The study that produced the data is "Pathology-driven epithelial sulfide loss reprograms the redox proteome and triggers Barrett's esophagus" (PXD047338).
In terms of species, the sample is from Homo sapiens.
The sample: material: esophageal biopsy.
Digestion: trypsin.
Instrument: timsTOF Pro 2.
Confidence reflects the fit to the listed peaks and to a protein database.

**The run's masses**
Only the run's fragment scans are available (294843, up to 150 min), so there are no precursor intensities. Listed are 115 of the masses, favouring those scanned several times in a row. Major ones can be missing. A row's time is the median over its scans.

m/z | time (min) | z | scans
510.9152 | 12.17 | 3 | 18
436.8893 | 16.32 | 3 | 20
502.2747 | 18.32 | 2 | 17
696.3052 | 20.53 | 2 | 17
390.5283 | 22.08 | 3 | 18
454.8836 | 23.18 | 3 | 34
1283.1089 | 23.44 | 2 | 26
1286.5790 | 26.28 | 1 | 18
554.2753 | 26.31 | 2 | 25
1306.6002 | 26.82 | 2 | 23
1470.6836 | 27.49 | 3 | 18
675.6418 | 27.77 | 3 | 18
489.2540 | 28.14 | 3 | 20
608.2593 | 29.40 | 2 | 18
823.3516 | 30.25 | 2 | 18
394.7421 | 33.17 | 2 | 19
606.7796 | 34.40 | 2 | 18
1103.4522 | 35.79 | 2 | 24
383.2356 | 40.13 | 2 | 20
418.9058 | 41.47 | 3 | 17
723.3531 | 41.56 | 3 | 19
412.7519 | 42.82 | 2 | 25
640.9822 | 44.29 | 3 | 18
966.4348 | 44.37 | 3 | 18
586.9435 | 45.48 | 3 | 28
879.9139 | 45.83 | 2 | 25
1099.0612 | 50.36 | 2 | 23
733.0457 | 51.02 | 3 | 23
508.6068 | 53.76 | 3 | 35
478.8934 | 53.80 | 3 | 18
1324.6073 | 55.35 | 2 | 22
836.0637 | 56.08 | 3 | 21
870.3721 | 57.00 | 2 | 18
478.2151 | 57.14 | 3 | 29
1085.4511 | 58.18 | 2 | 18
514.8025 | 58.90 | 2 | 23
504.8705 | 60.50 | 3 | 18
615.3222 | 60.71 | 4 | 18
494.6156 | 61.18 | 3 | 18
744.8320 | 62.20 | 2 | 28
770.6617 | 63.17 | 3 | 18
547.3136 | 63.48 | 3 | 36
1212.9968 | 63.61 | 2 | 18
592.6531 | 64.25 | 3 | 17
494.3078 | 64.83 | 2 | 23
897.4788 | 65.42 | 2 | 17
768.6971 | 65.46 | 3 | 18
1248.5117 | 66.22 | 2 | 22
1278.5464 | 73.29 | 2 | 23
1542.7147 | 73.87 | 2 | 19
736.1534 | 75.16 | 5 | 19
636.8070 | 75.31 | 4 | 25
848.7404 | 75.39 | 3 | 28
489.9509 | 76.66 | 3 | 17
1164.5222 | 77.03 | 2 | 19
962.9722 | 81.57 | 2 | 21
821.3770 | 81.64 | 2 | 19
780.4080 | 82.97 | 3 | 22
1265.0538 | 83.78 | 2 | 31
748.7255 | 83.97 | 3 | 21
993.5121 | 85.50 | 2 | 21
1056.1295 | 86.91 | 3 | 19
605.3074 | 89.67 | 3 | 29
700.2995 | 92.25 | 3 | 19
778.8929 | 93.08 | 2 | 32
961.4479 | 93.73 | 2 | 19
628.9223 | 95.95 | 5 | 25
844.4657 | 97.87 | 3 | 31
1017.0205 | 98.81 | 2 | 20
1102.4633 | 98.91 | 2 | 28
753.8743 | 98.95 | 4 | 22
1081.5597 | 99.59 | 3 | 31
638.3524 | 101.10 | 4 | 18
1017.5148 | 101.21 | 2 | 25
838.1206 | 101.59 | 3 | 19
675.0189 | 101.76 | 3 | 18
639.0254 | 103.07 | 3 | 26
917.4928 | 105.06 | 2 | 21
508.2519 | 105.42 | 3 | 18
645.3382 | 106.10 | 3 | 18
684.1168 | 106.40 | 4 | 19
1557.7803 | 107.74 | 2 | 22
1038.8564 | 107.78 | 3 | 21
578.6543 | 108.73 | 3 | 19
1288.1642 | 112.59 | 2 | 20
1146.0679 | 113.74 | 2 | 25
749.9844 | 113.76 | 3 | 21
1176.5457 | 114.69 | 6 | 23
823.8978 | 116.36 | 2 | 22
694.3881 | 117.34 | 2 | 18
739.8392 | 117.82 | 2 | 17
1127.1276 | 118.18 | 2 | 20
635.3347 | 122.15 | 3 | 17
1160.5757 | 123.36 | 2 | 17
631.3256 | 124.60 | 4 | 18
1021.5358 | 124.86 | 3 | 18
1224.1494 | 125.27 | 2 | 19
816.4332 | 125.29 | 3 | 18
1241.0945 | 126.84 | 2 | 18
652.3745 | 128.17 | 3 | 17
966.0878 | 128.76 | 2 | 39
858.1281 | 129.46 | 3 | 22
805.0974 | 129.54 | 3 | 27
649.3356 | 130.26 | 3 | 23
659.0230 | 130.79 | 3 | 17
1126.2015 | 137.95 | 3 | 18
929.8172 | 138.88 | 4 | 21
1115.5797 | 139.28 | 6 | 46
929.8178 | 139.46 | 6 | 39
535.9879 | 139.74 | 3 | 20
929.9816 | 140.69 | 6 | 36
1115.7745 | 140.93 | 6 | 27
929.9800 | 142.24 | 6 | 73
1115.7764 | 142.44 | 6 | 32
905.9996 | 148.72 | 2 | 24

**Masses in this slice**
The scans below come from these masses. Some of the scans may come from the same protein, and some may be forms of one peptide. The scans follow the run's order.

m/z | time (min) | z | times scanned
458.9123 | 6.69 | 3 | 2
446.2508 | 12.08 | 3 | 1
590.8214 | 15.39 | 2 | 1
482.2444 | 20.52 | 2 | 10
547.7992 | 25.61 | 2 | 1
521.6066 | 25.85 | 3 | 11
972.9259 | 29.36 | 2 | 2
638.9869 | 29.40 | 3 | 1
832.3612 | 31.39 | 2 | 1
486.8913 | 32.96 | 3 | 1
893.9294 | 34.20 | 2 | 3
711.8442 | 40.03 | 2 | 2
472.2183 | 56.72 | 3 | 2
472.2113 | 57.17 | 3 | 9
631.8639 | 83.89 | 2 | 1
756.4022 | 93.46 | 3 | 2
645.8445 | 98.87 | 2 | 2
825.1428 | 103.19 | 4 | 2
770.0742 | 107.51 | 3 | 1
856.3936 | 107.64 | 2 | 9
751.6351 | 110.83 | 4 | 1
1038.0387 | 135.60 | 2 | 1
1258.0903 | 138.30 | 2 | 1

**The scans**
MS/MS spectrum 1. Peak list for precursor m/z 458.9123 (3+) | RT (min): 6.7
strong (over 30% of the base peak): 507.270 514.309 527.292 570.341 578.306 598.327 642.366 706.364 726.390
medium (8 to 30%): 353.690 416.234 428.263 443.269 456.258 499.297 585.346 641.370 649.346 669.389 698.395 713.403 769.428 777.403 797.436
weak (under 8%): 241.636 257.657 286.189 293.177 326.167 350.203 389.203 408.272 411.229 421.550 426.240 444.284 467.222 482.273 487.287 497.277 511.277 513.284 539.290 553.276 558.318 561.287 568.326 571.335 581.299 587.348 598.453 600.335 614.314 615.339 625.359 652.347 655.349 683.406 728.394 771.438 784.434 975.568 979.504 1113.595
Best match: LRGEAAAGAAGM(ox)KR
Confidence: secure
Protein: Kinesin light chain 3 (KLC3, Q6P597)
Interpreted peaks: 598.327 = b6, 726.390 = b8, 527.292 = b5, 642.366 = y7-CH4SO, 514.309 = y5-CH4SO, 706.364 = y7, 578.306 = y5, 507.270 = y4, 585.346 = y6-CH4SO, 499.297 = a5, 797.436 = b9, 769.428 = a9, 777.403 = y8, 713.403 = y8-CH4SO, 443.269 = y4-CH4SO, 649.346 = y6, 698.395 = a8, 456.258 = b4, 428.263 = a4, 353.690 = y7^2+, 286.189 = y2-NH3, 581.299 = b6-NH3, 389.203 = y8^2+, 553.276 = y12^2+, 561.287 = y5-NH3, 652.347 = b7-NH3

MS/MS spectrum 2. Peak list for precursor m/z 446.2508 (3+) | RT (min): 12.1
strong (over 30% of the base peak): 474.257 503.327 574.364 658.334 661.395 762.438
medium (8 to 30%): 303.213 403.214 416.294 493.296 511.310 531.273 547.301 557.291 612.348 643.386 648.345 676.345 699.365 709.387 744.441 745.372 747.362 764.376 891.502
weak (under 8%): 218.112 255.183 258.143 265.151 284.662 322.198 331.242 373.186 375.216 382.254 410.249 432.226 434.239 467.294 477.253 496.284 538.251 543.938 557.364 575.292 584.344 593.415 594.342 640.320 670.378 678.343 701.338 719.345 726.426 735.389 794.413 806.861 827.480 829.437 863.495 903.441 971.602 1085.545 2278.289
Best match: RVM(ox)ATTSASLKR
Confidence: secure
Protein: CAP-Gly domain-containing linker protein 1 (CLIP1, P30622)
Interpreted peaks: 661.395 = y6, 503.327 = y4, 574.364 = y5, 762.438 = y7, 658.334 = b6-H2O, 474.257 = b4, 676.345 = b6, 745.372 = b7-H2O, 557.291 = b5-H2O, 643.386 = y6-H2O, 403.214 = b3, 648.345 = a6, 303.213 = y2, 416.294 = y3, 547.301 = a5, 744.441 = y7-H2O, 863.495 = y8, 410.249 = b4-CH4SO, 575.292 = b5, 903.441 = b9-H2O, 373.186 = b7-H2O^2+, 375.216 = a3, 322.198 = y6-H2O^2+

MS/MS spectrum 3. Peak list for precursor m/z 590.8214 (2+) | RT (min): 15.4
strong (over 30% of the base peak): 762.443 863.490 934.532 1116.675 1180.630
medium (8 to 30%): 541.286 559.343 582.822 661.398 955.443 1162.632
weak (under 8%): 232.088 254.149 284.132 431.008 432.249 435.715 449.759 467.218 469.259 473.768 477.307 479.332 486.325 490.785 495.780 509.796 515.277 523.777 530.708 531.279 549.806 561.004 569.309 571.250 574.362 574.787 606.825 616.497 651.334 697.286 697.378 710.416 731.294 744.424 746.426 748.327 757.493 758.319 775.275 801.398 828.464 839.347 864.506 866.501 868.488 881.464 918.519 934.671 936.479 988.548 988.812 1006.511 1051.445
Relative to scan 2, the neutral mass is about 156.10 Da lighter. Shared peaks include that scan's y5, y6, y7 and y8.
Best match: VM(ox)ATTSASLKR
Confidence: secure
Protein: CAP-Gly domain-containing linker protein 1 (CLIP1, P30622)
Interpreted peaks: 1180.630 = prec, 934.532 = y9, 762.443 = y7, 863.490 = y8, 541.286 = y10^2+, 661.398 = y6, 574.362 = y5, 744.424 = y7-H2O, 432.249 = y8^2+, 254.149 = b3-CH4SO, 1006.511 = b10

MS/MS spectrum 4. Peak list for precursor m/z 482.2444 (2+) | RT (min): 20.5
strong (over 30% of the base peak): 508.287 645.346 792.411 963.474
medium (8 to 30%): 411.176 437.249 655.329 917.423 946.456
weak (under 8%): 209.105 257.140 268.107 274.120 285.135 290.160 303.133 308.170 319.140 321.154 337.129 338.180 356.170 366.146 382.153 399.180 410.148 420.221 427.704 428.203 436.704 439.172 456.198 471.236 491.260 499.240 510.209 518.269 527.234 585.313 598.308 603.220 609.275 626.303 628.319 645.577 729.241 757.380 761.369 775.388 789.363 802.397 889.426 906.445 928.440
Best match: GNFHAVYR
Confidence: secure
Protein: Protein S100-A8 (S100A8, P05109)
Interpreted peaks: 508.287 = y4, 645.346 = y5, 792.411 = y6, 963.474 = prec, 437.249 = y3, 428.203 = a4, 527.234 = b5, 321.154 = y2-NH3, 456.198 = b4, 338.180 = y2, 628.319 = y5-NH3, 906.445 = y7, 626.303 = b6, 285.135 = FH internal, 775.388 = y6-NH3, 889.426 = y7-NH3, 491.260 = y4-NH3, 499.240 = a5, 356.170 = FHA internal, 510.209 = b5-NH3, 761.369 = a7, 439.172 = b4-NH3, 308.170 = HAV internal, 257.140 = FH-CO internal, 598.308 = a6, 471.236 = HAVY internal, 609.275 = b6-NH3, 420.221 = y3-NH3, 789.363 = b7, 319.140 = b3

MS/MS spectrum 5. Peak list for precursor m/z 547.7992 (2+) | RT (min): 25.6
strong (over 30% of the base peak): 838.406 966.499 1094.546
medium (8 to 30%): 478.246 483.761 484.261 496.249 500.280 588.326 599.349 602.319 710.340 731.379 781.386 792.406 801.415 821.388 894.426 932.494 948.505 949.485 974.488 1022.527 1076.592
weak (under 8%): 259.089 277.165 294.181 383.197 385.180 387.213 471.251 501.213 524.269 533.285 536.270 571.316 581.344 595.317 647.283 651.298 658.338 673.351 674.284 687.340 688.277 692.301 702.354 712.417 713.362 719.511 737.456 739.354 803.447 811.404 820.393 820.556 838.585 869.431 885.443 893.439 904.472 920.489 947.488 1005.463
Best match: KKGADVW(ox)FK
Confidence: probable
Protein: Protein S100-A8 (S100A8, P05109)
Interpreted peaks: 838.406 = y7, 966.499 = y8, 948.505 = b8, 801.415 = b7, 949.485 = y8-NH3, 821.388 = y7-NH3, 599.349 = b6, 710.340 = y5, 781.386 = y6, 478.246 = y3-H2O, 496.249 = y3, 500.280 = b5, 483.761 = y8^2+, 595.317 = y4, 920.489 = a8, 294.181 = y2, 820.393 = y7-H2O, 581.344 = b6-H2O

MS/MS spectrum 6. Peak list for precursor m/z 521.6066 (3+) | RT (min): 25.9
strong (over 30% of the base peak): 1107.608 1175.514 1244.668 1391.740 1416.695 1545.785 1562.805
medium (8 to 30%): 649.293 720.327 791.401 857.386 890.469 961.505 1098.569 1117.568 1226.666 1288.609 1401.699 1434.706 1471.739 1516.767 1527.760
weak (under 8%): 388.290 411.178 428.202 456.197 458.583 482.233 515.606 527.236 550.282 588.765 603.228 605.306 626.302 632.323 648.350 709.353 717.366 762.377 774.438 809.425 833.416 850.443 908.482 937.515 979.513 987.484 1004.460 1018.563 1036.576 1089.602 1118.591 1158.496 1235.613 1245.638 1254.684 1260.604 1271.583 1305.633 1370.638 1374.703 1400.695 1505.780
Against scan 4, this peptide measures about 599.32 Da heavier. Recurring here: that scan's b4, b5 and b6. Moved by the same mass: that scan's y2 to 937.515 (y7 here), y3 to 1036.576 (y8 here), y4 to 1107.608 (y9 here), y5 to 1244.668 (y10 here), y6 to 1391.740 (y11 here).
Best match: GNFHAVYRDDLKK
Confidence: secure
Protein: Protein S100-A8 (S100A8, P05109)
Interpreted peaks: 1562.805 = prec, 1244.668 = y10, 1391.740 = y11, 1175.514 = b10, 1107.608 = y9, 1416.695 = b12, 1288.609 = b11, 1226.666 = y10-H2O, 1089.602 = y9-H2O, 1036.576 = y8, 1505.780 = y12, 388.290 = y3, 527.236 = b5, 626.302 = b6, 428.202 = a4, 1158.496 = b10-NH3, 515.606 = prec-H2O^3+, 1260.604 = a11, 456.197 = b4, 1374.703 = y11-NH3, 1271.583 = b11-NH3, 774.438 = y6, 937.515 = y7, 1018.563 = y8-H2O

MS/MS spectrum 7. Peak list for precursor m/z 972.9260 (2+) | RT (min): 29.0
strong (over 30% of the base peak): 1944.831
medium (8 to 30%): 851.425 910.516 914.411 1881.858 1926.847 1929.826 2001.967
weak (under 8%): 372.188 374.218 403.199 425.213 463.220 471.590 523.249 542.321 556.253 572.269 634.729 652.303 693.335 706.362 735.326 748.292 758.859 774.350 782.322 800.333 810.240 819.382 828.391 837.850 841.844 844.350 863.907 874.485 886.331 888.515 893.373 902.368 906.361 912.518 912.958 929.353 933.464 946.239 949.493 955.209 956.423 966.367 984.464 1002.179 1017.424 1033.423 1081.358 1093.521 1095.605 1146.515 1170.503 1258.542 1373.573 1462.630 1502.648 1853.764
Best match: AAQTAEDAMQIM(diox)EQM(ox)TK
Confidence: outside chance
Alternatives: AAQTAEDAM(ox)QIM(diox)EQMTK [outside chance]; AAQTAEDAM(diox)QIMEQM(ox)TK [outside chance]
Positional isomers that this scan does not fully resolve.
Protein: CAP-Gly domain-containing linker protein 1 (CLIP1, P30622), if the peptide is right
Interpreted peaks, assuming the first: 1944.831 = prec, 1373.573 = y11, 523.249 = y4, 652.303 = y5, 893.373 = y15-NH3^2+, 1258.542 = y10, 372.188 = b4, 837.850 = y14^2+, 572.269 = b6, 425.213 = b5-H2O, 1017.424 = b10, 1170.503 = y9-NH3

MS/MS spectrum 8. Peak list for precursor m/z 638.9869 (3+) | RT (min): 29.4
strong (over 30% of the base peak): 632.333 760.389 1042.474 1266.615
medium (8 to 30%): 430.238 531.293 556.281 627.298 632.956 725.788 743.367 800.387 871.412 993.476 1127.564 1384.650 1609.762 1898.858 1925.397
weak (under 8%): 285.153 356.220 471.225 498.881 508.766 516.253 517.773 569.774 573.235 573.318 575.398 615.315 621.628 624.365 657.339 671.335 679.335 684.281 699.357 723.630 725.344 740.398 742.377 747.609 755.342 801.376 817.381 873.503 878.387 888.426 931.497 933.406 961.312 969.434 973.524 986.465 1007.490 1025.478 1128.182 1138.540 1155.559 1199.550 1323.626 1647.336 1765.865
Best match: KVQAEDEANGLQTTPASR
Confidence: probable
Protein: CAP-Gly domain-containing linker protein 1 (CLIP1, P30622)
Interpreted peaks: 760.389 = y7, 1042.474 = b10, 632.333 = y6, 1266.615 = b12-NH3, 1384.650 = b13, 531.293 = y5, 743.367 = b14^2+, 430.238 = y4, 800.387 = b7, 1127.564 = a11, 871.412 = b8, 1155.559 = b11, 671.335 = b6, 742.377 = y7-H2O, 569.774 = b11-NH3^2+, 1138.540 = b11-NH3, 615.315 = y6-NH3, 285.153 = NGL internal

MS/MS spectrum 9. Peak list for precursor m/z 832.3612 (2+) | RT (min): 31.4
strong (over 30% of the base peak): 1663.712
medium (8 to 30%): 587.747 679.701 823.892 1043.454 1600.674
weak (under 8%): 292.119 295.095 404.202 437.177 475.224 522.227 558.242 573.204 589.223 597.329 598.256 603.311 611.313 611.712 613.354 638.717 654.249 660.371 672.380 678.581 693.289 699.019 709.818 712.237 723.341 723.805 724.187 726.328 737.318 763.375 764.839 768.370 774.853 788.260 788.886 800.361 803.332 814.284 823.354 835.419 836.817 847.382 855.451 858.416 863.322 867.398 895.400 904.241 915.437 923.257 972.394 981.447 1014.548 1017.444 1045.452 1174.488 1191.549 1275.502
Best match: not identified

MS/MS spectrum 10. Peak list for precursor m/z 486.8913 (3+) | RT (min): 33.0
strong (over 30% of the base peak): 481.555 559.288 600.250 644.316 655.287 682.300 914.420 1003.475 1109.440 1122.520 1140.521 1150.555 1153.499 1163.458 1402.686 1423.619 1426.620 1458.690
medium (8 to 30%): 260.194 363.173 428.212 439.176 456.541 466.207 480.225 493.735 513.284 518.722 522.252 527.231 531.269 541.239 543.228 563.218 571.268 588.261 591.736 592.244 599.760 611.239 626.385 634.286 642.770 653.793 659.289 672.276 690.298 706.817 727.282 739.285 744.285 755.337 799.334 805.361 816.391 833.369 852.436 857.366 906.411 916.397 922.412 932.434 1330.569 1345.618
Against scan 6, the neutral mass is about 104.15 Da lighter. The peaks in common include that scan's b5. Moved by the same mass: that scan's y7 to 833.369 (y6 here), y8 to 932.434 (y7 here), y9 to 1003.475 (y8 here), y10 to 1140.521 (y9 here).
Best match: GNFHAVYRDDLK with an aluminium ion in place of three protons (+23.958 Da); the site is not settled
Confidence: probable
Protein: Protein S100-A8 (S100A8, P05109)
Interpreted peaks: 1140.521 = y9, 1003.475 = y8, 1122.520 = y9-H2O, 600.250 = b10^2+, 644.316 = y10^2+, 914.420 = y7-H2O, 527.231 = b5, 833.369 = y6, 439.176 = b4-NH3, 493.735 = y8-NH3^2+, 591.736 = b10-NH3^2+, 260.194 = y2, 932.434 = y7

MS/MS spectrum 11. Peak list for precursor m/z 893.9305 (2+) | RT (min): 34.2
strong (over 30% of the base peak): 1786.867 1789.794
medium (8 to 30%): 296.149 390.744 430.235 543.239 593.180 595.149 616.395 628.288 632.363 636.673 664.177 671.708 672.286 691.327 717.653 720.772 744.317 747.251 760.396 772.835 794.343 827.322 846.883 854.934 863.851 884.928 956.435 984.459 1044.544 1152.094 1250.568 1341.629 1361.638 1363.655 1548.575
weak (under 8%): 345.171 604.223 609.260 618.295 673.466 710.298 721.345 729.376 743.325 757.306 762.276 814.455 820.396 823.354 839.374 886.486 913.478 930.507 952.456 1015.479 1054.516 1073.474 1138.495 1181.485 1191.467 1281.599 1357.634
Relative to scan 8, this peptide measures about 128.09 Da lighter. The peaks in common include scan 8's y4 and y7. Shifted by that mass: scan 8's b6 to 543.239 (b5 here), b7 to 672.286 (b6 here), b8 to 743.325 (b7 here).
Best match: VQAEDEANGLQTTPASR
Confidence: probable
Protein: CAP-Gly domain-containing linker protein 1 (CLIP1, P30622)
Interpreted peaks: 1786.867 = prec, 1341.629 = y13-H2O, 430.235 = y4, 1044.544 = y10, 543.239 = b5, 760.396 = y7, 884.928 = prec-H2O^2+, 672.286 = b6, 930.507 = y9, 1138.495 = b11-NH3, 913.478 = y9-NH3, 743.325 = b7, 1357.634 = b13

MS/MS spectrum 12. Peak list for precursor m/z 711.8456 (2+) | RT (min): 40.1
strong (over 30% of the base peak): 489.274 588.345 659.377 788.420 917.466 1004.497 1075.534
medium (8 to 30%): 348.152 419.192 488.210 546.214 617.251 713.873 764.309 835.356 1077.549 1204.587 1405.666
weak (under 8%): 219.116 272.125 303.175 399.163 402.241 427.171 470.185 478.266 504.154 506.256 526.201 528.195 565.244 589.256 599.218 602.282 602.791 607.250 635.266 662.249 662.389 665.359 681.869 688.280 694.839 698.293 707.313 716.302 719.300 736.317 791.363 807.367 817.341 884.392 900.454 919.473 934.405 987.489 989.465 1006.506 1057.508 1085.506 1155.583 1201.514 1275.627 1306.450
Best match: FAEASEEAVSVQR
Confidence: secure
Protein: CAP-Gly domain-containing linker protein 1 (CLIP1, P30622)
Interpreted peaks: 1004.497 = y9, 788.420 = y7, 1075.534 = y10, 917.466 = y8, 489.274 = y4, 588.345 = y5, 659.377 = y6, 1204.587 = y11, 488.210 = b5-H2O, 348.152 = b3, 419.192 = b4, 617.251 = b6-H2O, 764.309 = b7, 835.356 = b8, 602.791 = y11^2+, 219.116 = b2, 1275.627 = y12, 402.241 = y3, 635.266 = b6, 934.405 = b9, 1057.508 = y10-H2O, 987.489 = y9-NH3, 303.175 = y2, 272.125 = AEA internal, 900.454 = y8-NH3, 736.317 = a7, 817.341 = b8-H2O

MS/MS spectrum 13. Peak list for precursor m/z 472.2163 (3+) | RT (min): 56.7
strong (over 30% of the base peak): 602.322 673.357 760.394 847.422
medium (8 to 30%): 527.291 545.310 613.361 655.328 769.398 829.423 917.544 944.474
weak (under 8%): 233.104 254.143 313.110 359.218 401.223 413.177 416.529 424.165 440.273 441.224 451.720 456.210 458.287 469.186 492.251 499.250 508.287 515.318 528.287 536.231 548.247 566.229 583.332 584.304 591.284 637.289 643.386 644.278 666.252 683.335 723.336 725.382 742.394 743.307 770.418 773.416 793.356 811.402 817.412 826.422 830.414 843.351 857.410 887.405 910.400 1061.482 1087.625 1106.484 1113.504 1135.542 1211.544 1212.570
Best match: SAFDM(ox)SHGFFPR
Confidence: outside chance
Alternatives: NEFM(ox)SVTERER at M+1 [outside chance]
Another sequence also explains some of the peaks.
Protein: Zinc finger protein 562 (ZNF562, Q6V9R5), if the peptide is right
Interpreted peaks, assuming the first: 847.422 = y7, 760.394 = y6, 829.423 = y7-H2O

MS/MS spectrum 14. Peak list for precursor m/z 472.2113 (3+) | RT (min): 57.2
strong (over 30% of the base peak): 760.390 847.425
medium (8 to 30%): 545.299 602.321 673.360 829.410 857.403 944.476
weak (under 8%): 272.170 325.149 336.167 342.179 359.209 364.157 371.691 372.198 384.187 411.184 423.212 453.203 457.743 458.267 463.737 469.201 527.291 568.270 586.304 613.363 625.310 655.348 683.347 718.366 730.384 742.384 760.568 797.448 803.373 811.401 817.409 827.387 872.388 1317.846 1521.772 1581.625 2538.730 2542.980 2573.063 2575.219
Best match: SAFDM(ox)SHGFFPR
Confidence: favoured
Protein: Zinc finger protein 562 (ZNF562, Q6V9R5), if the peptide is right
Interpreted peaks: 847.425 = y7, 760.390 = y6, 829.410 = y7-H2O, 272.170 = y2

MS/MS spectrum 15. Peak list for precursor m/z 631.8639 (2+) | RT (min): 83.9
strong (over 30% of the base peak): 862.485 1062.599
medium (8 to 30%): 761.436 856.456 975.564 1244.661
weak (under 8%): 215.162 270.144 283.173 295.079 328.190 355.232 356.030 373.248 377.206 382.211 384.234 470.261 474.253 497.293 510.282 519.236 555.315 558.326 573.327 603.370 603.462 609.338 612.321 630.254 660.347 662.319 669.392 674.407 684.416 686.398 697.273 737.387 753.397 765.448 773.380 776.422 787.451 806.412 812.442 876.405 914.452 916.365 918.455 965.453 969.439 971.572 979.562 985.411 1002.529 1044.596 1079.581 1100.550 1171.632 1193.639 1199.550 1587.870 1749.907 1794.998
Best match: SISITSALLTEK
Confidence: secure
Protein: CAP-Gly domain-containing linker protein 1 (CLIP1, P30622)
Interpreted peaks: 862.485 = y8, 1062.599 = y10, 761.436 = y7, 975.564 = y9, 674.407 = y6, 1044.596 = y10-H2O, 603.370 = y5, 377.206 = y3, 660.347 = b7, 270.144 = b3-H2O

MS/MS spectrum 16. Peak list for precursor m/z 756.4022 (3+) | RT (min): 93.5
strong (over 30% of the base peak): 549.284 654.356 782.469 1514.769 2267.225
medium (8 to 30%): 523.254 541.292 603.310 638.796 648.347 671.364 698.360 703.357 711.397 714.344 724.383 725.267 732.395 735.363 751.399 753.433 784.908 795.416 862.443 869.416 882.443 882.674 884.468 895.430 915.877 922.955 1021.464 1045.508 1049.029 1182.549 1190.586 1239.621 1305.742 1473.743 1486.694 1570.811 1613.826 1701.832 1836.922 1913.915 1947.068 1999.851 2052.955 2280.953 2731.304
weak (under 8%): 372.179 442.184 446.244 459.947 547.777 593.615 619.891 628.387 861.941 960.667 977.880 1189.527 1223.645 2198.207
Best match: LGFINWDAINKNQVPPPSTR
Confidence: probable
Protein: Dermokine (DMKN, Q6E0U4)
Interpreted peaks: 654.356 = y6, 1514.769 = b13, 1836.922 = y16, 1613.826 = b14, 711.397 = y13^2+, 714.344 = b6-NH3, 753.433 = y7, 862.443 = y15^2+ isotope, 1049.029 = y18^2+, 861.941 = y15^2+

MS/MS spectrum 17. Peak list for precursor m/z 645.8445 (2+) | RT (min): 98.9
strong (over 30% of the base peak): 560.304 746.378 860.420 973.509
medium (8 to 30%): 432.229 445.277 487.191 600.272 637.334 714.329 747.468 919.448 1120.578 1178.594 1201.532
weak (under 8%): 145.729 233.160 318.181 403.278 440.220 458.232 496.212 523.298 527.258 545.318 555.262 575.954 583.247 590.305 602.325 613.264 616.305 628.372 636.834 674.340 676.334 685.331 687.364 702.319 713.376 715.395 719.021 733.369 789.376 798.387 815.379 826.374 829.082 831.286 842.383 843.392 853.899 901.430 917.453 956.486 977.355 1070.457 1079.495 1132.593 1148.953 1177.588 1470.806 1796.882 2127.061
Best match: LGFINWDAINK
Confidence: secure
Protein: Dermokine (DMKN, Q6E0U4)
Interpreted peaks: 860.420 = y7, 973.509 = y8, 746.378 = y6, 560.304 = y5, 1120.578 = y9, 637.334 = prec-NH3^2+, 487.191 = NWDA internal, 445.277 = y4, 318.181 = b3, 1177.588 = y10, 843.392 = y7-NH3, 917.453 = b8, 636.834 = prec-H2O^2+, 956.486 = y8-NH3, 713.376 = b6-H2O

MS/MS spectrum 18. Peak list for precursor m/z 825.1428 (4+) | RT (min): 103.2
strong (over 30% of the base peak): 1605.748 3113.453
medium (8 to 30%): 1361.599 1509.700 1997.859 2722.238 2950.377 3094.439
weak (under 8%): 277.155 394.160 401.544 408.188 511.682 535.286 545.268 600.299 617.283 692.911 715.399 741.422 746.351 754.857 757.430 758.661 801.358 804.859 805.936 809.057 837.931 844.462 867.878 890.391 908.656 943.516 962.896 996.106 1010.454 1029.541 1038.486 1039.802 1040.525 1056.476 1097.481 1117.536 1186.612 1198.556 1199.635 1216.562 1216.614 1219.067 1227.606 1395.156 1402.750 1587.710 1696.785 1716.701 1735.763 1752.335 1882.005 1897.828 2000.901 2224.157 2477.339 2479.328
Best match: AIYDIERPDLITYEPFYTSGYDDKQER
Confidence: probable
Protein: Actin-binding LIM protein 1 (ABLIM1, O14639)
Interpreted peaks: 3113.453 = y25, 2950.377 = y24, 2722.238 = y22, 1361.599 = y11, 1097.481 = y9, 1010.454 = y8, 867.878 = y14^2+, 1897.828 = y15, 1587.710 = y13-H2O, 837.931 = b14-H2O^2+, 394.160 = TYE internal, 1038.486 = y25^3+, 1056.476 = y17^2+, 277.155 = IY internal, 1219.067 = y20^2+, 1186.612 = b10

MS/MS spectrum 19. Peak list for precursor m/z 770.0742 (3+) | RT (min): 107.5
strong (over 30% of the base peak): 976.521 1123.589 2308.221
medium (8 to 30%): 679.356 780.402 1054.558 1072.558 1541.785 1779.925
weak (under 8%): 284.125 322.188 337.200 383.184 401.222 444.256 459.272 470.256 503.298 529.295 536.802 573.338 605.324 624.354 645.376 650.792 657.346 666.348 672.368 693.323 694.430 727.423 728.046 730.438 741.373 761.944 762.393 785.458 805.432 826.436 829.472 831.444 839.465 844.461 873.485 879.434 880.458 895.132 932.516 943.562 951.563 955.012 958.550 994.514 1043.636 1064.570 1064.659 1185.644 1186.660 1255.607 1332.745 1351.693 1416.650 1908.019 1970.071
Best match: EATVKPFAIDIFPVTNKDFR
Confidence: secure
Protein: Inactive C-alpha-formylglycine-generating enzyme 2 (SUMF2, Q8NBJ7)
Interpreted peaks: 976.521 = y8, 2308.221 = prec, 1123.589 = y9, 1072.558 = b10, 1054.558 = b10-H2O, 679.356 = y5, 1779.925 = y15, 780.402 = y6, 844.461 = b8, 1332.745 = b12, 762.393 = y6-H2O, 1185.644 = b11, 1351.693 = y11, 322.188 = y2, 1908.019 = y16, 529.295 = b5, 826.436 = b8-H2O, 284.125 = b3-H2O

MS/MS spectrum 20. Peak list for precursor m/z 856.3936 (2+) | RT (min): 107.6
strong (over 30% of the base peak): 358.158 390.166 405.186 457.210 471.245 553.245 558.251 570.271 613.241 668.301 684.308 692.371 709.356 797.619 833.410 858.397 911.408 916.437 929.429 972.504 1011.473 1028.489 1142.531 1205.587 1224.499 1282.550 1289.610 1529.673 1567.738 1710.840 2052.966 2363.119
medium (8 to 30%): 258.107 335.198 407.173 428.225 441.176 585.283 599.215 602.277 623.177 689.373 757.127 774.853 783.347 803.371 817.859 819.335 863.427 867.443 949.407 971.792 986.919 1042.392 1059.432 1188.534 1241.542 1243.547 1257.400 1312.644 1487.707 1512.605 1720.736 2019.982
Best match: ELDINTDGAVNFQEF
Confidence: secure
Protein: Protein S100-A8 (S100A8, P05109)
Interpreted peaks: 1028.489 = b10, 911.408 = y8, 684.308 = y5, 1011.473 = b10-NH3, 929.429 = b9, 1289.610 = b12, 1529.673 = b14-NH3, 858.397 = b8, 358.158 = b3, 471.245 = b4, 1224.499 = y11-NH3, 1142.531 = b11, 585.283 = b5, 783.347 = b7-H2O, 1241.542 = y11

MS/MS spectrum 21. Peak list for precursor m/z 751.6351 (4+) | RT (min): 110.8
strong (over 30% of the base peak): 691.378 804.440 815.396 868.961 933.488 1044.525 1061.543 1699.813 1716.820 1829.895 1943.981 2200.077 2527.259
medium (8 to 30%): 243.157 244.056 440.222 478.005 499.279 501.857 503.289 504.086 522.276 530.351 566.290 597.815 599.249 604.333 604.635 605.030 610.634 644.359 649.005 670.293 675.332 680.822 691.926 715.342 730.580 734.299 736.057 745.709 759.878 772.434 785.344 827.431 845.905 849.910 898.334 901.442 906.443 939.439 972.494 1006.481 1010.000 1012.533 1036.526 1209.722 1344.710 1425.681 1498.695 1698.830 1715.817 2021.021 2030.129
Best match: RLESNKPAGDVDM(ox)SLSLLQEISSLQEK
Confidence: probable
Protein: CAP-Gly domain-containing linker protein 1 (CLIP1, P30622)
Interpreted peaks: 1829.895 = b17, 1716.820 = b16, 1061.543 = y9, 804.440 = y7, 933.488 = y8, 1699.813 = b16-NH3, 2200.077 = b20, 1044.525 = y9-NH3, 815.396 = b15^2+, 604.333 = y5, 849.910 = b16-H2O^2+, 906.443 = b17-H2O^2+, 1498.695 = b14-H2O, 1698.830 = b16-H2O, 522.276 = y9-H2O^2+, 499.279 = y4-H2O, 644.359 = y11^2+, 715.342 = b13^2+, 610.634 = b17^3+

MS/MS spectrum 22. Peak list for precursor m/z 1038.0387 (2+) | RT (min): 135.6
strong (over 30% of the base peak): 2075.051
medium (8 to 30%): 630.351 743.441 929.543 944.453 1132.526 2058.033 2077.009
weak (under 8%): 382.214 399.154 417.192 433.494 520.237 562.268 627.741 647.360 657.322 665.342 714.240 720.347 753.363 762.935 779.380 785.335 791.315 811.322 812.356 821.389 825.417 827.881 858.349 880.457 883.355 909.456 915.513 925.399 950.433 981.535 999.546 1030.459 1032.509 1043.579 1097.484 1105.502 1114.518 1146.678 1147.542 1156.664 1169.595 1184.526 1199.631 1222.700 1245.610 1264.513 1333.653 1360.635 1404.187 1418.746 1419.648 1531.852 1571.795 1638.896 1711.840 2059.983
Best match: AQESQIDFLNSVIVDLQR
Confidence: probable
Protein: CAP-Gly domain-containing linker protein 1 (CLIP1, P30622)
Interpreted peaks: 743.441 = y6, 630.351 = y5, 929.543 = y8, 1032.509 = b9, 657.322 = b6, 1418.746 = y12, 1156.664 = y10, 1043.579 = y9, 399.154 = b4-NH3, 1531.852 = y13

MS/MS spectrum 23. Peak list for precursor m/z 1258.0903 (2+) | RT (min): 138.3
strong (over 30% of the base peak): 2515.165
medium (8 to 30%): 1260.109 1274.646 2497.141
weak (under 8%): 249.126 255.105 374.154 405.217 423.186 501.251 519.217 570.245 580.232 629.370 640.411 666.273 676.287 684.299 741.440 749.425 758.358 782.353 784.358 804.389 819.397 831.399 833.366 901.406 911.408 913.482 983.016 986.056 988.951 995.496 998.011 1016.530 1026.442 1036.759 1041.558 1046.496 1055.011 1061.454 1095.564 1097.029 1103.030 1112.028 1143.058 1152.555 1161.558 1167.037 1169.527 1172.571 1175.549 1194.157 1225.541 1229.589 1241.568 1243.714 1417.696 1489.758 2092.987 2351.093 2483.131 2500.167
Compared with scan 20, this peptide measures about 803.39 Da heavier. The peaks in common include scan 20's y5, y8 and y11. Moved by the same mass: that scan's b3 to 1161.558 (b10 here), b4 to 1274.646 (b11 here), b12 to 2092.987 (b19 here).
Best match: GADVWFKELDINTDGAVNFQEF
Confidence: secure
Protein: Protein S100-A8 (S100A8, P05109)
Interpreted peaks: 2515.165 = prec, 1274.646 = b11, 2092.987 = b19, 423.186 = y3, 570.245 = y4, 519.217 = NFQE internal, 684.299 = y5, 1175.549 = b21^2+, 1241.568 = y11, 1161.558 = b10, 911.408 = y8, 1489.758 = b13, 1026.442 = y9, 831.399 = b15^2+, 1229.589 = y21^2+, 804.389 = b7, 1167.037 = b21-NH3^2+

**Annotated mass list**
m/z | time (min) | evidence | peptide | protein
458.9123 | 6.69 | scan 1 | LRGEAAAGAAGM(ox)KR | KLC3
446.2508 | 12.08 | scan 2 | RVM(ox)ATTSASLKR | CLIP1
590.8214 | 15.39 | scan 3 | VM(ox)ATTSASLKR | CLIP1
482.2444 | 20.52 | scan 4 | GNFHAVYR | S100A8
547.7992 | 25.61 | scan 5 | KKGADVW(ox)FK | S100A8
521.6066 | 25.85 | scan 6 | GNFHAVYRDDLKK | S100A8
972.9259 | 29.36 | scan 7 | AAQTAEDAMQIM(diox)EQM(ox)TK (only a guess) | CLIP1, if the peptide is right
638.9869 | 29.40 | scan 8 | KVQAEDEANGLQTTPASR | CLIP1
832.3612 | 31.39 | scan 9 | unknown | -
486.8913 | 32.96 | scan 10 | GNFHAVYRDDLK, carrying an aluminium ion in place of three protons (+23.958 Da) at an undetermined site | S100A8
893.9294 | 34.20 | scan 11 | VQAEDEANGLQTTPASR | CLIP1
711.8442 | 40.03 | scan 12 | FAEASEEAVSVQR | CLIP1
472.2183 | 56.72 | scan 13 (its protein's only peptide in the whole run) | SAFDM(ox)SHGFFPR (only a guess) | ZNF562, if the peptide is right (rests on one peptide)
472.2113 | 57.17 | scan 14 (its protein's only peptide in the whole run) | SAFDM(ox)SHGFFPR (uncertain) | ZNF562, if the peptide is right (rests on one peptide)
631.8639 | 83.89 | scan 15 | SISITSALLTEK | CLIP1
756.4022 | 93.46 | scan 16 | LGFINWDAINKNQVPPPSTR | DMKN
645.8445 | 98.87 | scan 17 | LGFINWDAINK | DMKN
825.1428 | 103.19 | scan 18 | AIYDIERPDLITYEPFYTSGYDDKQER | ABLIM1
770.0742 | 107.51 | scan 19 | EATVKPFAIDIFPVTNKDFR | SUMF2
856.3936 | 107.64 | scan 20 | ELDINTDGAVNFQEF | S100A8
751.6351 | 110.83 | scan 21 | RLESNKPAGDVDM(ox)SLSLLQEISSLQEK | CLIP1
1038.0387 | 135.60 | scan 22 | AQESQIDFLNSVIVDLQR | CLIP1
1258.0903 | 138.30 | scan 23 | GADVWFKELDINTDGAVNFQEF | S100A8

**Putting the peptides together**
- Scans 2, 3, 8, 11, 12, 15, 21 and 22: 8 peptides of CAP-Gly domain-containing linker protein 1 (CLIP1, P30622). These scans cover residues 127-144, 298-309, 532-558, 860-872, 1234-1245 and 1318-1335 of its 1438 residues. Scan 7 may belong here too.
- Scans 4, 5, 6, 10, 20 and 23: 6 peptides of Protein S100-A8 (S100A8, P05109). These scans cover residues 24-36 and 48-71 of its 93 residues.
- Scans 16 and 17: 2 peptides of Dermokine (DMKN, Q6E0U4). These scans cover residues 368-387 of its 476 residues.